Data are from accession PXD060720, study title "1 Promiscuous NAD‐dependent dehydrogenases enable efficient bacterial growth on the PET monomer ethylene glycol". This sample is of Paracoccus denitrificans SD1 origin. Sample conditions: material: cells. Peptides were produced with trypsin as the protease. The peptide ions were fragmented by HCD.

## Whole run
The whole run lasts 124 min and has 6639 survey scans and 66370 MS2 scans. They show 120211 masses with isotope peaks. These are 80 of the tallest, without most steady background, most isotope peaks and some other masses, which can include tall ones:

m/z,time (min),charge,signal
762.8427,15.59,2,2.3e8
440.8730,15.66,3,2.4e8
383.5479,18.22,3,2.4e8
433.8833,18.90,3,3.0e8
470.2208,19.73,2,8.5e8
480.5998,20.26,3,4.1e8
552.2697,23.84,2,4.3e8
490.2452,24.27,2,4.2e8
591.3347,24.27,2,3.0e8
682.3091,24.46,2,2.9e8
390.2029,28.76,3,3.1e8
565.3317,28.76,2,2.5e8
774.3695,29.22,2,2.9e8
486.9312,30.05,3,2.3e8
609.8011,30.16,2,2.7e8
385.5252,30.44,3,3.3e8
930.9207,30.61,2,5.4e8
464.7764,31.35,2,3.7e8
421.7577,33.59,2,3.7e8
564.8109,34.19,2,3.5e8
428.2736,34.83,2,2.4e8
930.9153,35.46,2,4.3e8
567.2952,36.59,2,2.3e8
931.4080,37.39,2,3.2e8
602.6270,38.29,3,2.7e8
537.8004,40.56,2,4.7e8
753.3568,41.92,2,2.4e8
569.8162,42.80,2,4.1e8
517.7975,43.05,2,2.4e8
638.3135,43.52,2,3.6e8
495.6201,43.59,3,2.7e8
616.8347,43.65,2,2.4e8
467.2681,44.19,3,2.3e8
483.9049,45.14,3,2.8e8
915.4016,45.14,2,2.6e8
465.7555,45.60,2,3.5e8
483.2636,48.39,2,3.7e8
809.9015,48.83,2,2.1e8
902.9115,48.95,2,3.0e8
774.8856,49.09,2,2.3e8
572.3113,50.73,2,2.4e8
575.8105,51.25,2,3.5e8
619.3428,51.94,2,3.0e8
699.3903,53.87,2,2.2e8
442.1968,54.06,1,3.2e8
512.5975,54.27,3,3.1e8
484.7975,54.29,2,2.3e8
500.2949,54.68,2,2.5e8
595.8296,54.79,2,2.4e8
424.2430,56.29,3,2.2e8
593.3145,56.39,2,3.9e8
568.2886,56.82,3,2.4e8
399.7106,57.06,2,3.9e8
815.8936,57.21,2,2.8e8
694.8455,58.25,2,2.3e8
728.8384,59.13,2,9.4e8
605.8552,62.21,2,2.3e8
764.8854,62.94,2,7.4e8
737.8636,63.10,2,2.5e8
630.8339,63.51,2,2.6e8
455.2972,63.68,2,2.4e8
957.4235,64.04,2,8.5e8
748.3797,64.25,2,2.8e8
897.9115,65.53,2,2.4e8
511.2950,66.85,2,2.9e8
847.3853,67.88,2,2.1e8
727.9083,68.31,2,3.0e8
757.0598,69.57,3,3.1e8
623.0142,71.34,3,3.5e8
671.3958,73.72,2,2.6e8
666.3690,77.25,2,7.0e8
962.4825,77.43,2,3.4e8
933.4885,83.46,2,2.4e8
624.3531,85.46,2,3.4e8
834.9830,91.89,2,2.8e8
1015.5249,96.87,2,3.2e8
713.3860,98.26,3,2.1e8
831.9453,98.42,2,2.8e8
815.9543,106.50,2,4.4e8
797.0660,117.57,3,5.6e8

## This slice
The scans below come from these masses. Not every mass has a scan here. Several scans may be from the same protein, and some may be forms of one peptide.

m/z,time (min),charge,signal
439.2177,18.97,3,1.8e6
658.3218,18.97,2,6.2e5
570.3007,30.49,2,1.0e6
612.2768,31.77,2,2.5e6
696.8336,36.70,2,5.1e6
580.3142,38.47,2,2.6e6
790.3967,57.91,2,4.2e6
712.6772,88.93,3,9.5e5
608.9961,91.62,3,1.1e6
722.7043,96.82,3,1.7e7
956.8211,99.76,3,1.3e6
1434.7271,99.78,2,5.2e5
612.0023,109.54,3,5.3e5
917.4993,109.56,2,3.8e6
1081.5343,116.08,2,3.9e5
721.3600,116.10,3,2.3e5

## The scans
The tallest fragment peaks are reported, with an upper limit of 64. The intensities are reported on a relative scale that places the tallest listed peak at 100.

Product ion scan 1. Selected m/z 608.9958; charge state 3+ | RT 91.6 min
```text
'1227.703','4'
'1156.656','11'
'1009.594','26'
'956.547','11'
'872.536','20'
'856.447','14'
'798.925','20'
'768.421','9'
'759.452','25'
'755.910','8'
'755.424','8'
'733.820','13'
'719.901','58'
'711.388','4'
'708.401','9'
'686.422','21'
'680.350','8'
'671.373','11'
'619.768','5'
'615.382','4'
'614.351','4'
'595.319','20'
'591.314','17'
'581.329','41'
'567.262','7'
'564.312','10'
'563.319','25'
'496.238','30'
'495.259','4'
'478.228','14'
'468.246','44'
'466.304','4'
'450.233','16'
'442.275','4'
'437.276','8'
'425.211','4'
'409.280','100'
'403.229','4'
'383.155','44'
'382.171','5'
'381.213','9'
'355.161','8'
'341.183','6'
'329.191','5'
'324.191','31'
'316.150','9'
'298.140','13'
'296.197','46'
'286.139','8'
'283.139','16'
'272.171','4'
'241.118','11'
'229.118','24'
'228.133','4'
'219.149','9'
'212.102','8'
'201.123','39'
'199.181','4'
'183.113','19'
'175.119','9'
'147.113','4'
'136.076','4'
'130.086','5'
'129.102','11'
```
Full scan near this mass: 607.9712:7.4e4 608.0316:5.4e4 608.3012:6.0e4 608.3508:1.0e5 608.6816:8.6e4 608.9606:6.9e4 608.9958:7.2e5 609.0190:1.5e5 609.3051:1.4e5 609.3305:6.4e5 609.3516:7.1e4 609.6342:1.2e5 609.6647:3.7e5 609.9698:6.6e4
Peak identities: y1 at 175.119 | a2 at 201.123 | b2 at 229.118 | y2 at 272.171 | int. APN at 283.139 | b3-H2O at 298.140 | b3 at 316.150 | y3 at 329.191 | y4 at 442.275 | y11^2 at 614.351 | y12^2 at 671.373 | int. PNAFHL at 680.350 | y13-NH3^2 at 711.388 | y13^2 at 719.901 | y14^2 at 755.424 | y7 at 759.452 | y15^2 at 798.925 | y16^2 at 856.447 | y8 at 872.536 | y9 at 1009.594 | y10 at 1156.656 | y11 at 1227.703
Sequence: LDSAPNAFHLGFLLGPR
ID confidence: secure, 99%
Runners-up: n/a
Source protein: Single-stranded-DNA-specific exonuclease RecJ (Pden_1877, A1B378)

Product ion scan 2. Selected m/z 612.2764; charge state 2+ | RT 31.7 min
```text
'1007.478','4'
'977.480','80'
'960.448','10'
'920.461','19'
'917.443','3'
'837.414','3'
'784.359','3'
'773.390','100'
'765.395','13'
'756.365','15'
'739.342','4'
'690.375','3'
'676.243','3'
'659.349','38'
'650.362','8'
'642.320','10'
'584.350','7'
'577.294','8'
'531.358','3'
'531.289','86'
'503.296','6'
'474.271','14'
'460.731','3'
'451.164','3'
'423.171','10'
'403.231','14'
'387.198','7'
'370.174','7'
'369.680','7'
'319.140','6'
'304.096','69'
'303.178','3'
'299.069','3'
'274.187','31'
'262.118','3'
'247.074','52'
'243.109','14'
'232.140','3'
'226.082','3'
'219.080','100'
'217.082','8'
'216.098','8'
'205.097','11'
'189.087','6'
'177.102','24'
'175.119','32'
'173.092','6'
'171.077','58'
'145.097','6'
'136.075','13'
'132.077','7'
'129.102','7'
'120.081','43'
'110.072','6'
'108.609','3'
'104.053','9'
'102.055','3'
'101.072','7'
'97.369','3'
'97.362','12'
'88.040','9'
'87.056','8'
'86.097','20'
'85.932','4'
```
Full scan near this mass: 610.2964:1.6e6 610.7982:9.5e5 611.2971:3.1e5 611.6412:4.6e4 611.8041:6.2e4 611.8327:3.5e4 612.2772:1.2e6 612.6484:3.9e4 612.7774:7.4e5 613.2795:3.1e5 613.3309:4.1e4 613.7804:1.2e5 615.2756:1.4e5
Peak identities: immonium N at 87.056 | a1 at 88.040 | immonium Q at 101.072 | immonium E at 102.055 | immonium M at 104.053 | immonium F at 120.081 | y1 at 175.119 | int. GF-CO at 177.102 | int. GF at 205.097 | a2 at 219.080 | int. NQ at 243.109 | b2 at 247.074 | int. FN at 262.118 | y2 at 274.187 | b3 at 304.096 | int. GFN at 319.140 | y7^2 at 387.198 | y3 at 403.231 | a4 at 423.171 | b4 at 451.164 | y8^2 at 460.731 | y4 at 474.271 | y5 at 531.289 | y6-NH3 at 642.320 | y6 at 659.349 | b6-NH3 at 676.243 | y7-NH3 at 756.365 | y7 at 773.390 | y8 at 920.461 | y9-NH3 at 960.448 | y9 at 977.480
Sequence: DMGFNQGAEVR
ID confidence: secure, 99%
Runners-up: n/a
Source protein: Periplasmic nitrate reductase (napA, A1BB88)

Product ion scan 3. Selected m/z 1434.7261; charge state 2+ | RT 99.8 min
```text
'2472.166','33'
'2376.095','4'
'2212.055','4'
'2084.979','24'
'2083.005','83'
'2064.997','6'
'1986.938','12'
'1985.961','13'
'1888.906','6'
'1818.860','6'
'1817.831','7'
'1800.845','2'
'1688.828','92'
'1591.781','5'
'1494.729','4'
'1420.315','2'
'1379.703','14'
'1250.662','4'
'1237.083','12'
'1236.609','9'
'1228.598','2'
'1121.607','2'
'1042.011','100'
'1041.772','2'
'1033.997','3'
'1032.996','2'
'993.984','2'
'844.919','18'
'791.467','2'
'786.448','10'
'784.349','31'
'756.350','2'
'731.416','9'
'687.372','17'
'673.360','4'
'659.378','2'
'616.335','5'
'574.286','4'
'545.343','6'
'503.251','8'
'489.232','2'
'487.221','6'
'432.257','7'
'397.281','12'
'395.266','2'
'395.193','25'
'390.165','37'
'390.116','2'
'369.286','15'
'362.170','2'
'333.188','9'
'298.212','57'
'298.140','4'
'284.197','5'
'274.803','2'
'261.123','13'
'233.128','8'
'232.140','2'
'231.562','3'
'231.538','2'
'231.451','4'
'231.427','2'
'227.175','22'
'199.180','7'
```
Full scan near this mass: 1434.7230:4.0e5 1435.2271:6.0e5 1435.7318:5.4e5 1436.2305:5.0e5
Peak identities: a2 at 199.180 | b2 at 227.175 | y2 at 232.140 | int. PY-CO at 233.128 | int. PY at 261.123 | int. IAV at 284.197 | int. PAE at 298.140 | b3 at 298.212 | y3 at 333.188 | a4 at 369.286 | int. PYE at 390.165 | int. EPPA at 395.193 | b4 at 397.281 | y4 at 432.257 | int. PYEP at 487.221 | int. VPYE at 489.232 | y5 at 545.343 | y6 at 731.416 | b7 at 786.448 | y14^2 at 844.919 | y18-H2O^2 at 1032.996 | y18^2 at 1042.011 | y9 at 1121.607 | y21^2 at 1236.609 | y10 at 1250.662 | y11 at 1379.703 | y12 at 1494.729 | y13 at 1591.781 | y14 at 1688.828 | y15-NH3 at 1800.845 | y16 at 1888.906 | y17 at 1985.961 | y18-H2O at 2064.997 | y18 at 2083.005 | y19 at 2212.055 | y21 at 2472.166
Sequence: IIAVPYEPPAEPPDEEYNIWLVTGR
ID confidence: secure, 99%
Runners-up: n/a
Source protein: Periplasmic nitrate reductase (napA, A1BB88)

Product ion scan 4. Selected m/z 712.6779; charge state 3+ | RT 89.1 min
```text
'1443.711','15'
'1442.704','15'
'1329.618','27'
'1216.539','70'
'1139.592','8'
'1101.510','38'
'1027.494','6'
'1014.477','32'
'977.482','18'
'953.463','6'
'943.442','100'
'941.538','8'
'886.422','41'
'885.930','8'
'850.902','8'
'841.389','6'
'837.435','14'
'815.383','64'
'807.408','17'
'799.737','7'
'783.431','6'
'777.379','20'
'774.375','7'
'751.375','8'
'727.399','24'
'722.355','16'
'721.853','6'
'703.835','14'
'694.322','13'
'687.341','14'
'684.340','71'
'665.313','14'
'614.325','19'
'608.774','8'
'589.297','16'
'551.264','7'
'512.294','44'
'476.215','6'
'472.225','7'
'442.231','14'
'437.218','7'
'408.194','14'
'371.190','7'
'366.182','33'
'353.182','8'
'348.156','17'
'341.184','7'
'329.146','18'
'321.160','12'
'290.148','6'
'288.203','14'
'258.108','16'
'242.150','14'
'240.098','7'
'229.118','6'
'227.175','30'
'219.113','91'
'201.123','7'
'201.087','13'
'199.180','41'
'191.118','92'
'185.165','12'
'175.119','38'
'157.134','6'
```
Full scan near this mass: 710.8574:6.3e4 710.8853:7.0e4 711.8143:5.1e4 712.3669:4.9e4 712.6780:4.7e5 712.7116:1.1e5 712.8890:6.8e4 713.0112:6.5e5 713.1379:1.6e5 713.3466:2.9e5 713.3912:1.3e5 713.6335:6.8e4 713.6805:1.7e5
Peak identities: y1 at 175.119 | a2 at 191.118 | int. LI-CO at 199.180 | int. AE at 201.087 | int. ID-CO at 201.123 | b2 at 219.113 | int. LI at 227.175 | int. ID at 229.118 | int. EQ-H2O at 240.098 | int. QL at 242.150 | int. EQ at 258.108 | y2 at 288.203 | int. AFA at 290.148 | int. AEQ at 329.146 | int. FAE at 348.156 | int. EQL-H2O at 353.182 | b3 at 366.182 | int. EQL at 371.190 | y7^2 at 408.194 | b4 at 437.218 | int. AEQL at 442.231 | y9^2 at 472.225 | int. FAEQ at 476.215 | y4 at 512.294 | y11^2 at 551.264 | y12^2 at 608.774 | y13^2 at 665.313 | y6 at 684.340 | b6 at 694.322 | y14^2 at 721.853 | y15-NH3^2 at 777.379 | b7 at 807.408 | y7 at 815.383 | y17^2 at 885.930 | y8 at 886.422 | y9 at 943.442 | y10 at 1014.477 | y11 at 1101.510 | y12 at 1216.539 | y13 at 1329.618 | y14 at 1442.704 | y14 13C at 1443.711
Sequence: FAFAEQLIDSAGAMGDSHLR
ID confidence: secure, 99%
Runners-up: n/a
Source protein: Single-stranded-DNA-specific exonuclease RecJ (Pden_1877, A1B378)

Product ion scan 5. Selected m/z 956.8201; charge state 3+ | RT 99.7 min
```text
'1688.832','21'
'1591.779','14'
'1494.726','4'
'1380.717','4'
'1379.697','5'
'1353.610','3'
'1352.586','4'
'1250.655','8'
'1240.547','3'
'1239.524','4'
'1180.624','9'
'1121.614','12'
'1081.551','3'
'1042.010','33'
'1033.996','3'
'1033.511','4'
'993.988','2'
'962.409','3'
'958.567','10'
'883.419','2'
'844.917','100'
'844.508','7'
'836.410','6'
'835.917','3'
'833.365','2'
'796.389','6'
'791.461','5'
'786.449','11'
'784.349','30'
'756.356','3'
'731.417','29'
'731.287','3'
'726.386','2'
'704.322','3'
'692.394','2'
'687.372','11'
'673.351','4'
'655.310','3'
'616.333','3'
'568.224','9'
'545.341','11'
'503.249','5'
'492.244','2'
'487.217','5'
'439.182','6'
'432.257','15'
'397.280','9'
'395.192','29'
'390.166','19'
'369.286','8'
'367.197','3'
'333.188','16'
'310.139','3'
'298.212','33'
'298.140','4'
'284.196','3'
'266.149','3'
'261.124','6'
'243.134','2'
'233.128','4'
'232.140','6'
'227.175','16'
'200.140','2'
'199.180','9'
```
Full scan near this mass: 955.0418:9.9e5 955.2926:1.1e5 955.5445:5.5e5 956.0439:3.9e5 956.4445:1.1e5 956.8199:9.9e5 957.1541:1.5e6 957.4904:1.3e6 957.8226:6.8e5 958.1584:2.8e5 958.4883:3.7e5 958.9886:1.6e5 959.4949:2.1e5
Same neutral mass as scan 3, at another charge and at about the same time. The peaks in common include scan 3's y9, y10, y11, y12, y13, y14, y14^2 and y18^2.
Peak identities: a2 at 199.180 | b2 at 227.175 | y2 at 232.140 | int. PY-CO at 233.128 | int. PY at 261.124 | int. PPA at 266.149 | int. IAV at 284.196 | int. PAE at 298.140 | b3 at 298.212 | int. PPD at 310.139 | y3 at 333.188 | a4 at 369.286 | int. PYE at 390.166 | int. EPPA at 395.192 | b4 at 397.280 | y4 at 432.257 | int. EPPD at 439.182 | int. PYEP at 487.217 | int. PPAEP at 492.244 | y5 at 545.341 | int. PPDEE at 568.224 | int. PYEPPA at 655.310 | int. PPDEEY at 731.287 | y6 at 731.417 | b7 at 786.449 | y13^2 at 796.389 | y14-H2O^2 at 835.917 | y14-NH3^2 at 836.410 | y7 at 844.508 | y14^2 at 844.917 | y18^2 at 1042.010 | y9 at 1121.614 | b11 at 1180.624 | y10 at 1250.655 | y11 at 1379.697 | y12 at 1494.726 | y13 at 1591.779 | y14 at 1688.832
Sequence: IIAVPYEPPAEPPDEEYNIWLVTGR
ID confidence: secure, 99%
Runners-up: n/a
Source protein: Periplasmic nitrate reductase (napA, A1BB88)

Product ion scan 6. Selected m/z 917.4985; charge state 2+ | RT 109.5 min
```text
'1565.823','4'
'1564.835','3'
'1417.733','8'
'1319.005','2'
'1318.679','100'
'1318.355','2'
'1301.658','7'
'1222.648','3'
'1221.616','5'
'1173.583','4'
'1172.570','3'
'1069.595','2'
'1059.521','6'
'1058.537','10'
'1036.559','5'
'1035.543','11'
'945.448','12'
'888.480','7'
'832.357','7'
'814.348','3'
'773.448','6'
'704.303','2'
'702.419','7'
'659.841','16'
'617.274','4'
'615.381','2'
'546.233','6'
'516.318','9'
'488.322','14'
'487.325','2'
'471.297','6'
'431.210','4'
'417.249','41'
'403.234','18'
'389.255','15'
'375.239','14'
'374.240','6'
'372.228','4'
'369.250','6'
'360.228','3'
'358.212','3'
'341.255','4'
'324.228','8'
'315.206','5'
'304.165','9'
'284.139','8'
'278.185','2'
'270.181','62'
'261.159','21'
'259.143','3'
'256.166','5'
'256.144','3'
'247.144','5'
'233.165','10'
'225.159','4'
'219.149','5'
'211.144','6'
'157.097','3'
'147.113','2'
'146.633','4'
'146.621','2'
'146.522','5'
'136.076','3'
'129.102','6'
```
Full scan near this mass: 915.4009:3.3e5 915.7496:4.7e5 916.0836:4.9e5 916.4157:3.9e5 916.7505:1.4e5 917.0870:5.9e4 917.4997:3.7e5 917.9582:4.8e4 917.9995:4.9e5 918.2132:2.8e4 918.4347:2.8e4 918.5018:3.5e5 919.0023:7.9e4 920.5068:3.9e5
Peak identities: a2 at 129.102 | y1 at 147.113 | b2 at 157.097 | int. FV-CO at 219.149 | int. FV at 247.144 | int. PW-CO at 256.144 | y2 at 261.159 | b3 at 270.181 | int. PW at 284.139 | int. VIF at 360.228 | y3 at 374.240 | a4 at 389.255 | b4 at 417.249 | int. PWF at 431.210 | y4 at 487.325 | a5 at 488.322 | b5 at 516.318 | int. PWFD at 546.233 | y5 at 615.381 | int. PWFDA at 617.274 | y11^2 at 659.841 | y6 at 702.419 | int. PWFDAS at 704.303 | y7 at 773.448 | y8 at 888.480 | y9 at 1035.543 | y10 at 1221.616 | y11-NH3 at 1301.658 | y11 at 1318.679 | y12 at 1417.733 | y13 at 1564.835
Sequence: GVIFVPWFDASQLINK
ID confidence: secure, 99%
Runners-up: n/a
Source protein: Periplasmic nitrate reductase (napA, A1BB88)

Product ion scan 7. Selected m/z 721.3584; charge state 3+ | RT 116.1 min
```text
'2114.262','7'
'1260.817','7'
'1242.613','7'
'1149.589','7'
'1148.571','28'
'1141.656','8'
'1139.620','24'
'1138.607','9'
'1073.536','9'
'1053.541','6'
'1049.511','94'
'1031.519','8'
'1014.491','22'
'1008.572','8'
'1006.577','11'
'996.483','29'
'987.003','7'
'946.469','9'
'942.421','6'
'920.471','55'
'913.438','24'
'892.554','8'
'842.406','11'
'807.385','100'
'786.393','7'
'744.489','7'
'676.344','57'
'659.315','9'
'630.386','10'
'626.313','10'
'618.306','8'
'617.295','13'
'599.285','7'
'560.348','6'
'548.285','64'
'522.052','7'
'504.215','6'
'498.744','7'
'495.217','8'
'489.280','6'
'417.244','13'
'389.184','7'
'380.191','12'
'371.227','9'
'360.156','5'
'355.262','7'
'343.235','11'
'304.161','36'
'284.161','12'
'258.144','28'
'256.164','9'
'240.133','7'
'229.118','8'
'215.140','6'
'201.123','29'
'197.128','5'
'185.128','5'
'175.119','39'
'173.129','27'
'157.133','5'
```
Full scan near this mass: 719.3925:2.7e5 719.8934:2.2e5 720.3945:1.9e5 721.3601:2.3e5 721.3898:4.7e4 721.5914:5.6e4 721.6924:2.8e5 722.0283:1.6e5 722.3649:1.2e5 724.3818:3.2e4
Peak identities: a2 at 173.129 | y1 at 175.119 | b2 at 201.123 | int. VE at 229.118 | b3-H2O at 240.133 | b3 at 258.144 | y2 at 304.161 | a4 at 343.235 | int. LMD at 360.156 | b4 at 371.227 | int. SGLM at 389.184 | y3 at 417.244 | y4 at 548.285 | b6-H2O at 599.285 | b6 at 617.295 | y5-NH3 at 659.315 | y5 at 676.344 | y6 at 807.385 | b9 at 842.406 | b10 at 913.438 | y7 at 920.471 | b11-H2O at 996.483 | b11 at 1014.491 | y8 at 1049.511 | y9 at 1148.571 | b13 at 1242.613
Sequence: ISGLMDPAGATVELMQMLER
ID confidence: secure, 99%
Runners-up: n/a
Source protein: Single-stranded-DNA-specific exonuclease RecJ (Pden_1877, A1B378)

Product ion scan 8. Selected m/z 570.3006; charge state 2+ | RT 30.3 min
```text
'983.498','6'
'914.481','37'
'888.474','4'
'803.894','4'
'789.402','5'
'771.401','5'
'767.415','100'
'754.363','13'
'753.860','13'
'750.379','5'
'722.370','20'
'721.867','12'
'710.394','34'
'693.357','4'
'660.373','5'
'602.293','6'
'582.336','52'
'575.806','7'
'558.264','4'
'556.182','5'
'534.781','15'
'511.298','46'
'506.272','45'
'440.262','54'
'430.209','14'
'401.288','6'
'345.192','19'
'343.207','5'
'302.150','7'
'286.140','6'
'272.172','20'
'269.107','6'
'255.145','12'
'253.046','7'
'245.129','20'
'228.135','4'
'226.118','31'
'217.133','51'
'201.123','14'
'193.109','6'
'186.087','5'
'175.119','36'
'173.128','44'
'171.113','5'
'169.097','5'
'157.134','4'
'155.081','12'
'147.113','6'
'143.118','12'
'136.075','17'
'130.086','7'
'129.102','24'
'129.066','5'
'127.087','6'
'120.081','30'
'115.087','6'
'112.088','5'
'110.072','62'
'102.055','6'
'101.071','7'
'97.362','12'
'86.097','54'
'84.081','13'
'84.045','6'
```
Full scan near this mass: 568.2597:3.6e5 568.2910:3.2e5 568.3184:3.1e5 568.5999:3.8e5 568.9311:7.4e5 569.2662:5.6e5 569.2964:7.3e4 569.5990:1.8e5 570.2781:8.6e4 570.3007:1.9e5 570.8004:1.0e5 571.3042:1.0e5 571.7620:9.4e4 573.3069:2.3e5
Peak identities: immonium Q-NH3 at 84.045 | a2 at 101.071 | immonium R-NH3 at 112.088 | immonium F at 120.081 | int. GP-CO at 127.087 | b2 at 129.066 | int. GP at 155.081 | int. AP at 169.097 | y1 at 175.119 | int. GQ at 186.087 | int. PF-CO at 217.133 | b3 at 226.118 | int. PF at 245.129 | y2-NH3 at 255.145 | y2 at 272.172 | int. GPF at 302.150 | y3 at 343.207 | b5 at 430.209 | y4 at 440.262 | y10^2 at 506.272 | y5 at 511.298 | y11^2 at 534.781 | b6 at 558.264 | y6 at 582.336 | y7 at 710.394 | y8-NH3 at 750.379 | y8 at 767.415 | y9 at 914.481
Sequence: AGPFGQAAPAPR
ID confidence: secure, 99%
Runners-up: n/a
Source protein: Single-stranded-DNA-specific exonuclease RecJ (Pden_1877, A1B378)

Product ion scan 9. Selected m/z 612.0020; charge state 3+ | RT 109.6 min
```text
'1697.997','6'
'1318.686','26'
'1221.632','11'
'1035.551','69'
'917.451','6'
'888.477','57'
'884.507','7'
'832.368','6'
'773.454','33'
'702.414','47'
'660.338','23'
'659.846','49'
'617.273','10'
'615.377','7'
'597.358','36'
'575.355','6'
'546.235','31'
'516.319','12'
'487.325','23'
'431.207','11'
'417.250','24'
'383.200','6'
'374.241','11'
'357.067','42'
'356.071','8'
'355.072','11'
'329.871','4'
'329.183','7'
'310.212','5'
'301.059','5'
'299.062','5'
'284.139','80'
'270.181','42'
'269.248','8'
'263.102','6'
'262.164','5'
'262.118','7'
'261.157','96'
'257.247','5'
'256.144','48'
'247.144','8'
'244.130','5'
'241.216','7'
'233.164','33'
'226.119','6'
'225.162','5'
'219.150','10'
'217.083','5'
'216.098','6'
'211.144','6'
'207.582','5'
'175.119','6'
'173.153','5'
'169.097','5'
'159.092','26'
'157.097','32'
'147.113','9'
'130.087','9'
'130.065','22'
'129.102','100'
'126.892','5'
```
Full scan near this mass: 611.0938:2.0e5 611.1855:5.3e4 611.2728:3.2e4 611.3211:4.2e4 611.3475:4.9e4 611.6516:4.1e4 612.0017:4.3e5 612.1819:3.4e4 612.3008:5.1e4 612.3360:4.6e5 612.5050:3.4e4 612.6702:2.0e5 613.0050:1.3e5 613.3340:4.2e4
The same neutral mass as scan 6, in a different charge state and at about the same time. Recurring here: that scan's y5, y6, y7, y8, y9, y10, y11 and y11^2.
Peak identities: a2 at 129.102 | y1-NH3 at 130.087 | y1 at 147.113 | b2 at 157.097 | immonium W at 159.092 | int. SQ at 216.098 | int. FV-CO at 219.150 | y2-NH3 at 244.130 | int. FV at 247.144 | int. PW-CO at 256.144 | y2 at 261.157 | int. FD at 263.102 | b3 at 270.181 | int. PW at 284.139 | int. SQL at 329.183 | y3 at 374.241 | b4 at 417.250 | int. PWF at 431.207 | y4 at 487.325 | b5 at 516.319 | int. PWFD at 546.235 | y5 at 615.377 | int. PWFDA at 617.273 | y11^2 at 659.846 | y6 at 702.414 | y7 at 773.454 | y8 at 888.477 | y9 at 1035.551 | y10 at 1221.632 | y11 at 1318.686
Sequence: GVIFVPWFDASQLINK
ID confidence: secure, 99%
Runners-up: n/a
Source protein: Periplasmic nitrate reductase (napA, A1BB88)

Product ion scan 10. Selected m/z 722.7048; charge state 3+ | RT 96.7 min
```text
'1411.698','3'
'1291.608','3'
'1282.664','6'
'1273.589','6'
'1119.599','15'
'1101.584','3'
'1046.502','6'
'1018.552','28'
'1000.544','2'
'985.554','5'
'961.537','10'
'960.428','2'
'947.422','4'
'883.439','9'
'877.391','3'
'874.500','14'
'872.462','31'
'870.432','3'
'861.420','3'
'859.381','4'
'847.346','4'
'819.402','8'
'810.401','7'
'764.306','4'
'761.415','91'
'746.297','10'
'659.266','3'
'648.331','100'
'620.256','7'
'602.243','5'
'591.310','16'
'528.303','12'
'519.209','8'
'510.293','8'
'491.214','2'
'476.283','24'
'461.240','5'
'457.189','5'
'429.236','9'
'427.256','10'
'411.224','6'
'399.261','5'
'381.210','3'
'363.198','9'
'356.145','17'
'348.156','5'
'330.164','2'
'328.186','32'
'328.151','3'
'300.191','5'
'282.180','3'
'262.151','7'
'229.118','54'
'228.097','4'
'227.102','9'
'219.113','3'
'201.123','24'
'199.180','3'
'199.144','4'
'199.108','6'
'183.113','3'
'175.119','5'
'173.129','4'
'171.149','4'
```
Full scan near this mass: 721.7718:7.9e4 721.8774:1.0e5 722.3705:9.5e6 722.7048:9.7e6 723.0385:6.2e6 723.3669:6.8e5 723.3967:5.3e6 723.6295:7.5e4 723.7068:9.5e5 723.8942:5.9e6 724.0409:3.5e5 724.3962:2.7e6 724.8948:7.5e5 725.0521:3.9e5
Peak identities: no assignments
Sequence: unknown
Part of the spectrum fits: VEVVTPEEYTGSIIGDLTSR (3+), giving y1 at 175.119 | b2 at 229.118 | y2 at 262.151 | b3 at 328.186 | y3 at 363.198 | b4 at 427.256 | y4 at 476.283 | b5 at 528.303 | y5 at 591.310 | y6 at 648.331 | y7 at 761.415 | y8 at 874.500 | b8 at 883.439 | y9 at 961.537 | y10 at 1018.552 | b9 at 1046.502 | y11 at 1119.599 | y12 at 1282.664 | b12 at 1291.608 | y13 at 1411.698

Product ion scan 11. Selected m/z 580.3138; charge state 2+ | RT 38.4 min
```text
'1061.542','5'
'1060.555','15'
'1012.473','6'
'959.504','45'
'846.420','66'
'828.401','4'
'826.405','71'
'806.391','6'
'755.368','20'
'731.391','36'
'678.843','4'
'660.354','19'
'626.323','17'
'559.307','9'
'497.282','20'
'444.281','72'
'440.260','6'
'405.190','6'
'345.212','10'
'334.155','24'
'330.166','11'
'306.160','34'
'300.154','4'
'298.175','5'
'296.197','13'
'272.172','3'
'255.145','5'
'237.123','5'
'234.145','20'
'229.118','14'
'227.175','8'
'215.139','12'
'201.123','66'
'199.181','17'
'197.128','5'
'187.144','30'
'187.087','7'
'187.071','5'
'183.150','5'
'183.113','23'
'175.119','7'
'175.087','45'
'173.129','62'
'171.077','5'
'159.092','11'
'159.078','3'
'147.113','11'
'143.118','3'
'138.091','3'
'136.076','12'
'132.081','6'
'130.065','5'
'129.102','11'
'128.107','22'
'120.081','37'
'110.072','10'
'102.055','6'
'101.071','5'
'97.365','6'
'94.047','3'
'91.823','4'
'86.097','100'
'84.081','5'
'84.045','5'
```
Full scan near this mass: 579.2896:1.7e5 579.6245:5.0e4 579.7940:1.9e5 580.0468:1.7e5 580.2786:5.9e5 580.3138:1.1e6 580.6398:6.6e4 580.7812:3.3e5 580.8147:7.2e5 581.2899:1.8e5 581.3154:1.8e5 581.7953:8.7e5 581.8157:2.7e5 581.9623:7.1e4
Peak identities: immonium K-NH3 at 84.081 | immonium L/I at 86.097 | y1-H2O at 129.102 | y1 at 147.113 | int. DA-CO at 159.078 | a2 at 173.129 | b2-H2O at 183.113 | int. DA at 187.071 | int. TL-CO at 187.144 | int. TL-H2O at 197.128 | b2 at 201.123 | int. TL at 215.139 | int. LD at 229.118 | y2 at 234.145 | b3-H2O at 296.197 | int. PIS at 298.175 | int. LDA at 300.154 | int. TLD at 330.166 | y4 at 444.281 | y5 at 559.307 | y6 at 660.354 | y7 at 731.391 | y8-H2O at 828.401 | y8 at 846.420 | y9 at 959.504 | y10 at 1060.555
Sequence: VTLDATDPISK
ID confidence: secure, 99%
Runners-up: n/a
Source protein: Periplasmic nitrate reductase (napA, A1BB88)
Apparently also in the isolation window: FWAEEGPAPR (2+), giving y1 at 175.119 | y2 at 272.172 | b2 at 334.155 | b3 at 405.190 | y4 at 440.260 | y5 at 497.282 | y6 at 626.323 | y7 at 755.368 | y8 at 826.405

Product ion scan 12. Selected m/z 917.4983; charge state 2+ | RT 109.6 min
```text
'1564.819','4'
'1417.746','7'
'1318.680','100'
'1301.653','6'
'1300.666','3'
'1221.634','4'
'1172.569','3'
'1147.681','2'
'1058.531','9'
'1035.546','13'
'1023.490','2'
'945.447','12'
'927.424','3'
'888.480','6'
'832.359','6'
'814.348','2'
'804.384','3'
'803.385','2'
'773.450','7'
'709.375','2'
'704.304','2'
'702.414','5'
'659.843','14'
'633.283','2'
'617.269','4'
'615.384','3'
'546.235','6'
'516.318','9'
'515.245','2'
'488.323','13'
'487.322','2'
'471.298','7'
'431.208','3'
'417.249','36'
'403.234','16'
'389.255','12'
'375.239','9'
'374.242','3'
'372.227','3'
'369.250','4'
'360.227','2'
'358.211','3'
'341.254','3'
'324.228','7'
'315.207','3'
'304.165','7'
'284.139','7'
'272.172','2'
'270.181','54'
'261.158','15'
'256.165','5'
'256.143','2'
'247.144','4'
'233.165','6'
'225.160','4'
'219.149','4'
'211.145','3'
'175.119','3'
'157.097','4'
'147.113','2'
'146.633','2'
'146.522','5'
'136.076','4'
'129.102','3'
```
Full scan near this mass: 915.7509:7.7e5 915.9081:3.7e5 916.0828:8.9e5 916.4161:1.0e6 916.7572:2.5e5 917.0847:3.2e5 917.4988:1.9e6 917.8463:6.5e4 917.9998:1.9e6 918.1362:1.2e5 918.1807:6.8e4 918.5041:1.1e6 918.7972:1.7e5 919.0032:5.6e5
The same precursor as scan 6 and at about the same time. The peaks in common include that scan's y7, y8, y9, y10, y11, y11^2, y12 and y13.
Peak identities: a2 at 129.102 | y1 at 147.113 | b2 at 157.097 | int. FV-CO at 219.149 | int. FV at 247.144 | int. PW-CO at 256.143 | y2 at 261.158 | b3 at 270.181 | int. PW at 284.139 | int. VIF at 360.227 | y3 at 374.242 | a4 at 389.255 | b4 at 417.249 | int. PWF at 431.208 | y4 at 487.322 | a5 at 488.323 | b5 at 516.318 | int. PWFD at 546.235 | y5 at 615.384 | int. PWFDA at 617.269 | y11^2 at 659.843 | y6 at 702.414 | int. PWFDAS at 704.304 | y12^2 at 709.375 | y7 at 773.450 | y8 at 888.480 | y9 at 1035.546 | y10 at 1221.634 | y11-H2O at 1300.666 | y11-NH3 at 1301.653 | y11 at 1318.680 | y12 at 1417.746 | y13 at 1564.819
Sequence: GVIFVPWFDASQLINK
ID confidence: secure, 99%
Runners-up: n/a
Source protein: Periplasmic nitrate reductase (napA, A1BB88)

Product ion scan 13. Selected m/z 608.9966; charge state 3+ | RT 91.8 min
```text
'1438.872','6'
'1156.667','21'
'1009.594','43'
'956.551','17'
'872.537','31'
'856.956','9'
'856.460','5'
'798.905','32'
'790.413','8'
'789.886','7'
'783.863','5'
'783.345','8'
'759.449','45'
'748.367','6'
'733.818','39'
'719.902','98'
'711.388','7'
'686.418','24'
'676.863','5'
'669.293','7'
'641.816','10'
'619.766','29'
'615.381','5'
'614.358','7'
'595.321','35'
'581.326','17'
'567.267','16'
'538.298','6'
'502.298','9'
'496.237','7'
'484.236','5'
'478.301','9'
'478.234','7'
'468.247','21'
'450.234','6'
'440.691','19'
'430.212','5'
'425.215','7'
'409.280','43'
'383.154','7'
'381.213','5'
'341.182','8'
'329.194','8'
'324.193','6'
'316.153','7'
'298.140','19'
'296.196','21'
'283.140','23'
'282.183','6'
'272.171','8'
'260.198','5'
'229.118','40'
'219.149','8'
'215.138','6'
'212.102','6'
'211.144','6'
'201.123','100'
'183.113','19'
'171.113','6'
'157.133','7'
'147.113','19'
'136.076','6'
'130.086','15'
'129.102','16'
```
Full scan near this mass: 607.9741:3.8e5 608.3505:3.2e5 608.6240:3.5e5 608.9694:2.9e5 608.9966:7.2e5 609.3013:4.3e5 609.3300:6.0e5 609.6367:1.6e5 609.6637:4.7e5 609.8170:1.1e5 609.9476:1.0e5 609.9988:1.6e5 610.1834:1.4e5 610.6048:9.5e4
The same precursor as scan 1 and at about the same time. The peaks in common include scan 1's y3, y7, y8, y9, y10, y11^2, y13^2 and y16^2.
Peak identities: int. LG at 171.113 | a2 at 201.123 | int. PN at 212.102 | b2 at 229.118 | y2 at 272.171 | int. APN at 283.140 | b3-H2O at 298.140 | b3 at 316.153 | y3 at 329.194 | int. PNAF at 430.212 | b5 at 484.236 | int. PNAFH at 567.267 | y11^2 at 614.358 | y13-NH3^2 at 711.388 | y13^2 at 719.902 | y7 at 759.449 | y15-NH3^2 at 790.413 | y16^2 at 856.460 | y16^2 13C at 856.956 | y8 at 872.537 | y9 at 1009.594 | y10 at 1156.667
Sequence: LDSAPNAFHLGFLLGPR
ID confidence: secure, 99%
Runners-up: n/a
Source protein: Single-stranded-DNA-specific exonuclease RecJ (Pden_1877, A1B378)

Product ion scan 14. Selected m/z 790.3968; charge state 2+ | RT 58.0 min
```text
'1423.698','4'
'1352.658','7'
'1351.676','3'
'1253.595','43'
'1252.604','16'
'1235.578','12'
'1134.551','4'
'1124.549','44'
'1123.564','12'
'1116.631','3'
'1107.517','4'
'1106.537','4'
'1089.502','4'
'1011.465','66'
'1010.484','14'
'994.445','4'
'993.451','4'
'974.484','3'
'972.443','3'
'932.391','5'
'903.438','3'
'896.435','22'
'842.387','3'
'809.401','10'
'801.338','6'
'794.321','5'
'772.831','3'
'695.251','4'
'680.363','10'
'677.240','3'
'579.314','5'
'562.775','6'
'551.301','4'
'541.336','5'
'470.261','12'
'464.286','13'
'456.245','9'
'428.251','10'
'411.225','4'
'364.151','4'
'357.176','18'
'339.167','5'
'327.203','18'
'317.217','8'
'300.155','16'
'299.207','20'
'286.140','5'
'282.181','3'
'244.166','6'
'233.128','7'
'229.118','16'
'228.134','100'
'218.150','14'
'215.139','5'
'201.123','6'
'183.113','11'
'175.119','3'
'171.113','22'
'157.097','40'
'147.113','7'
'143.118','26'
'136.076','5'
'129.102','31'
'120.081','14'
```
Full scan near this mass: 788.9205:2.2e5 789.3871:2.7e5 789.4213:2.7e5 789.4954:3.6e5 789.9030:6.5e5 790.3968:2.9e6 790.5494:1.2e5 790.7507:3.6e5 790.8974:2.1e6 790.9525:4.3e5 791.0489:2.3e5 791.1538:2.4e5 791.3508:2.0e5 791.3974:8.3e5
Peak identities: no assignments
Sequence: no peptide assigned

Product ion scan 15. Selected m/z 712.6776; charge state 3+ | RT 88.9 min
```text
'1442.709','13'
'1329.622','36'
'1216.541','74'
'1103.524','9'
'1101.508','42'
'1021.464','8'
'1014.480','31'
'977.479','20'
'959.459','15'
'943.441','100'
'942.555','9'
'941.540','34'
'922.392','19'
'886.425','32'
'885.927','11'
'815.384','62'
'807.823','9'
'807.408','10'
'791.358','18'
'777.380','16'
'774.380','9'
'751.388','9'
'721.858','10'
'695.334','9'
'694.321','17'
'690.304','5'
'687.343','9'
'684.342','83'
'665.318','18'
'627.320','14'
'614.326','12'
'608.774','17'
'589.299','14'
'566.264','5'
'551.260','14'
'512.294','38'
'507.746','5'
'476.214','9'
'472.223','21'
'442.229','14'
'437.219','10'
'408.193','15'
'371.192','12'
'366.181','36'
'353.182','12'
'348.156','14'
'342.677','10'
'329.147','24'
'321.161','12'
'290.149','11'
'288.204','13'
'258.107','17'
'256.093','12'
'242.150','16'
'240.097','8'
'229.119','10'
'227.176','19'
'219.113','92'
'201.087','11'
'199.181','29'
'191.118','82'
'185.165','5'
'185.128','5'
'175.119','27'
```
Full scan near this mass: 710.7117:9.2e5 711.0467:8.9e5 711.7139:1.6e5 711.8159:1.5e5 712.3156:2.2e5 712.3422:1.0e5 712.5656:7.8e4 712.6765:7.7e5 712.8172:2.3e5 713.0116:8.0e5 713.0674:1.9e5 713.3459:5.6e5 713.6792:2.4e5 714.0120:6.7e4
Same precursor as scan 4 and at about the same time. Recurring here: scan 4's y11^2, y12, y12^2, y13, y13^2, y14, y14^2 and y17^2.
Peak identities: y1 at 175.119 | a2 at 191.118 | int. LI-CO at 199.181 | int. AE at 201.087 | b2 at 219.113 | int. LI at 227.176 | int. ID at 229.119 | int. EQ-H2O at 240.097 | int. QL at 242.150 | int. EQ at 258.107 | y2 at 288.204 | int. AFA at 290.149 | int. AEQ at 329.147 | y6^2 at 342.677 | int. FAE at 348.156 | int. EQL-H2O at 353.182 | b3 at 366.181 | int. EQL at 371.192 | y7^2 at 408.193 | b4 at 437.219 | int. AEQL at 442.229 | y9^2 at 472.223 | int. FAEQ at 476.214 | y10^2 at 507.746 | y4 at 512.294 | y11^2 at 551.260 | b5 at 566.264 | y12^2 at 608.774 | y5 at 627.320 | y13^2 at 665.318 | y6 at 684.342 | b6 at 694.321 | y14^2 at 721.858 | y15-NH3^2 at 777.380 | b7 at 807.408 | y7 at 815.384 | y17^2 at 885.927 | y8 at 886.425 | y9 at 943.441 | y18^2 at 959.459 | y10 at 1014.480 | y11 at 1101.508 | y12 at 1216.541 | y13 at 1329.622 | y14 at 1442.709
Sequence: FAFAEQLIDSAGAMGDSHLR
ID confidence: secure, 99%
Runners-up: n/a
Source protein: Single-stranded-DNA-specific exonuclease RecJ (Pden_1877, A1B378)

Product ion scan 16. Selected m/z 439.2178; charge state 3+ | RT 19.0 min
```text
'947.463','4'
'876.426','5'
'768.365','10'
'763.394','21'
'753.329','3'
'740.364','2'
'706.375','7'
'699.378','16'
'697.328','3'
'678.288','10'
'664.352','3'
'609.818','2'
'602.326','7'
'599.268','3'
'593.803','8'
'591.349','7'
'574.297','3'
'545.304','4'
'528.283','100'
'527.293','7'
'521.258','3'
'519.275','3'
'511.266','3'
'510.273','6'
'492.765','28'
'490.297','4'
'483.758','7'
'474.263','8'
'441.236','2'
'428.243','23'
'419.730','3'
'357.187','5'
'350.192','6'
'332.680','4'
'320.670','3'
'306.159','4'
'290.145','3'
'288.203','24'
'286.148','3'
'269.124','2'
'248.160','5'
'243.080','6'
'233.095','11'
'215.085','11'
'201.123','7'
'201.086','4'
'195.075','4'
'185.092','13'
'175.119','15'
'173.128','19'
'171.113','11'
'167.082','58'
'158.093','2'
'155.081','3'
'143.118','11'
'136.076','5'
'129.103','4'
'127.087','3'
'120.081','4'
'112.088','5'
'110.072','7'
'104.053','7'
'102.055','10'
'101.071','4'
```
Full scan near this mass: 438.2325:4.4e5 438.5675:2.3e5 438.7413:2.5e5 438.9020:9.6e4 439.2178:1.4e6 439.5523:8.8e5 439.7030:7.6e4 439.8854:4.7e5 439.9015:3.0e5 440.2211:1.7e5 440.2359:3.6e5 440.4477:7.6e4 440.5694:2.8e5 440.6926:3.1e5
Peak identities: a1 at 102.055 | immonium M at 104.053 | immonium R-NH3 at 112.088 | int. PG-CO at 127.087 | int. PG at 155.081 | y1-NH3 at 158.093 | y1 at 175.119 | int. AE at 201.086 | a2 at 233.095 | b2-H2O at 243.080 | int. ER at 286.148 | y2 at 288.203 | y7^2 at 350.192 | int. AER at 357.187 | y8-NH3^2 at 419.730 | y8^2 at 428.243 | y4 at 474.263 | y9-H2O^2 at 483.758 | y9^2 at 492.765 | y10-H2O^2 at 519.275 | y5-H2O at 527.293 | y10^2 at 528.283 | y5 at 545.304 | y11^2 at 593.803 | y6 at 602.326 | y7 at 699.378 | b7-H2O at 753.329
Sequence: EMAERPGAGELR
ID confidence: secure, 99%
Runners-up: n/a
Source protein: Single-stranded-DNA-specific exonuclease RecJ (Pden_1877, A1B378)

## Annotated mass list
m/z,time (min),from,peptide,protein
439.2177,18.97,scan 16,EMAERPGAGELR,Single-stranded-DNA-specific exonuclease RecJ (A1B378)
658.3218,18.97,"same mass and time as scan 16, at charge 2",EMAERPGAGELR,Single-stranded-DNA-specific exonuclease RecJ (A1B378)
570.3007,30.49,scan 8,AGPFGQAAPAPR,Single-stranded-DNA-specific exonuclease RecJ (A1B378)
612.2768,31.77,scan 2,DMGFNQGAEVR,napA
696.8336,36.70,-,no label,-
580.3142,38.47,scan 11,VTLDATDPISK,napA
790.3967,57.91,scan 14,no label,-
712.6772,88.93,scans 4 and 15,FAFAEQLIDSAGAMGDSHLR,Single-stranded-DNA-specific exonuclease RecJ (A1B378)
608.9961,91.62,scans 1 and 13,LDSAPNAFHLGFLLGPR,Single-stranded-DNA-specific exonuclease RecJ (A1B378)
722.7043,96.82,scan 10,no label,-
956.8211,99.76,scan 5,IIAVPYEPPAEPPDEEYNIWLVTGR,napA
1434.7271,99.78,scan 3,IIAVPYEPPAEPPDEEYNIWLVTGR,napA
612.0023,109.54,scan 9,GVIFVPWFDASQLINK,napA
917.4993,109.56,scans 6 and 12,GVIFVPWFDASQLINK,napA
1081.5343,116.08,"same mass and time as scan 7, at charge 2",ISGLMDPAGATVELMQMLER,Single-stranded-DNA-specific exonuclease RecJ (A1B378)
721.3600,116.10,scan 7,ISGLMDPAGATVELMQMLER,Single-stranded-DNA-specific exonuclease RecJ (A1B378)

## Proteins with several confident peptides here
- Scans 1, 4, 7, 8, 13, 15 and 16: 5 peptides of Single-stranded-DNA-specific exonuclease RecJ (Pden_1877, A1B378). These scans cover residues 279-295 and 454-517 of its 580 residues.
- Scans 2, 3, 5, 6, 9, 11 and 12: 4 peptides of Periplasmic nitrate reductase (napA, A1BB88). These scans cover residues 699-723, 758-768 and 791-817 of its 831 residues.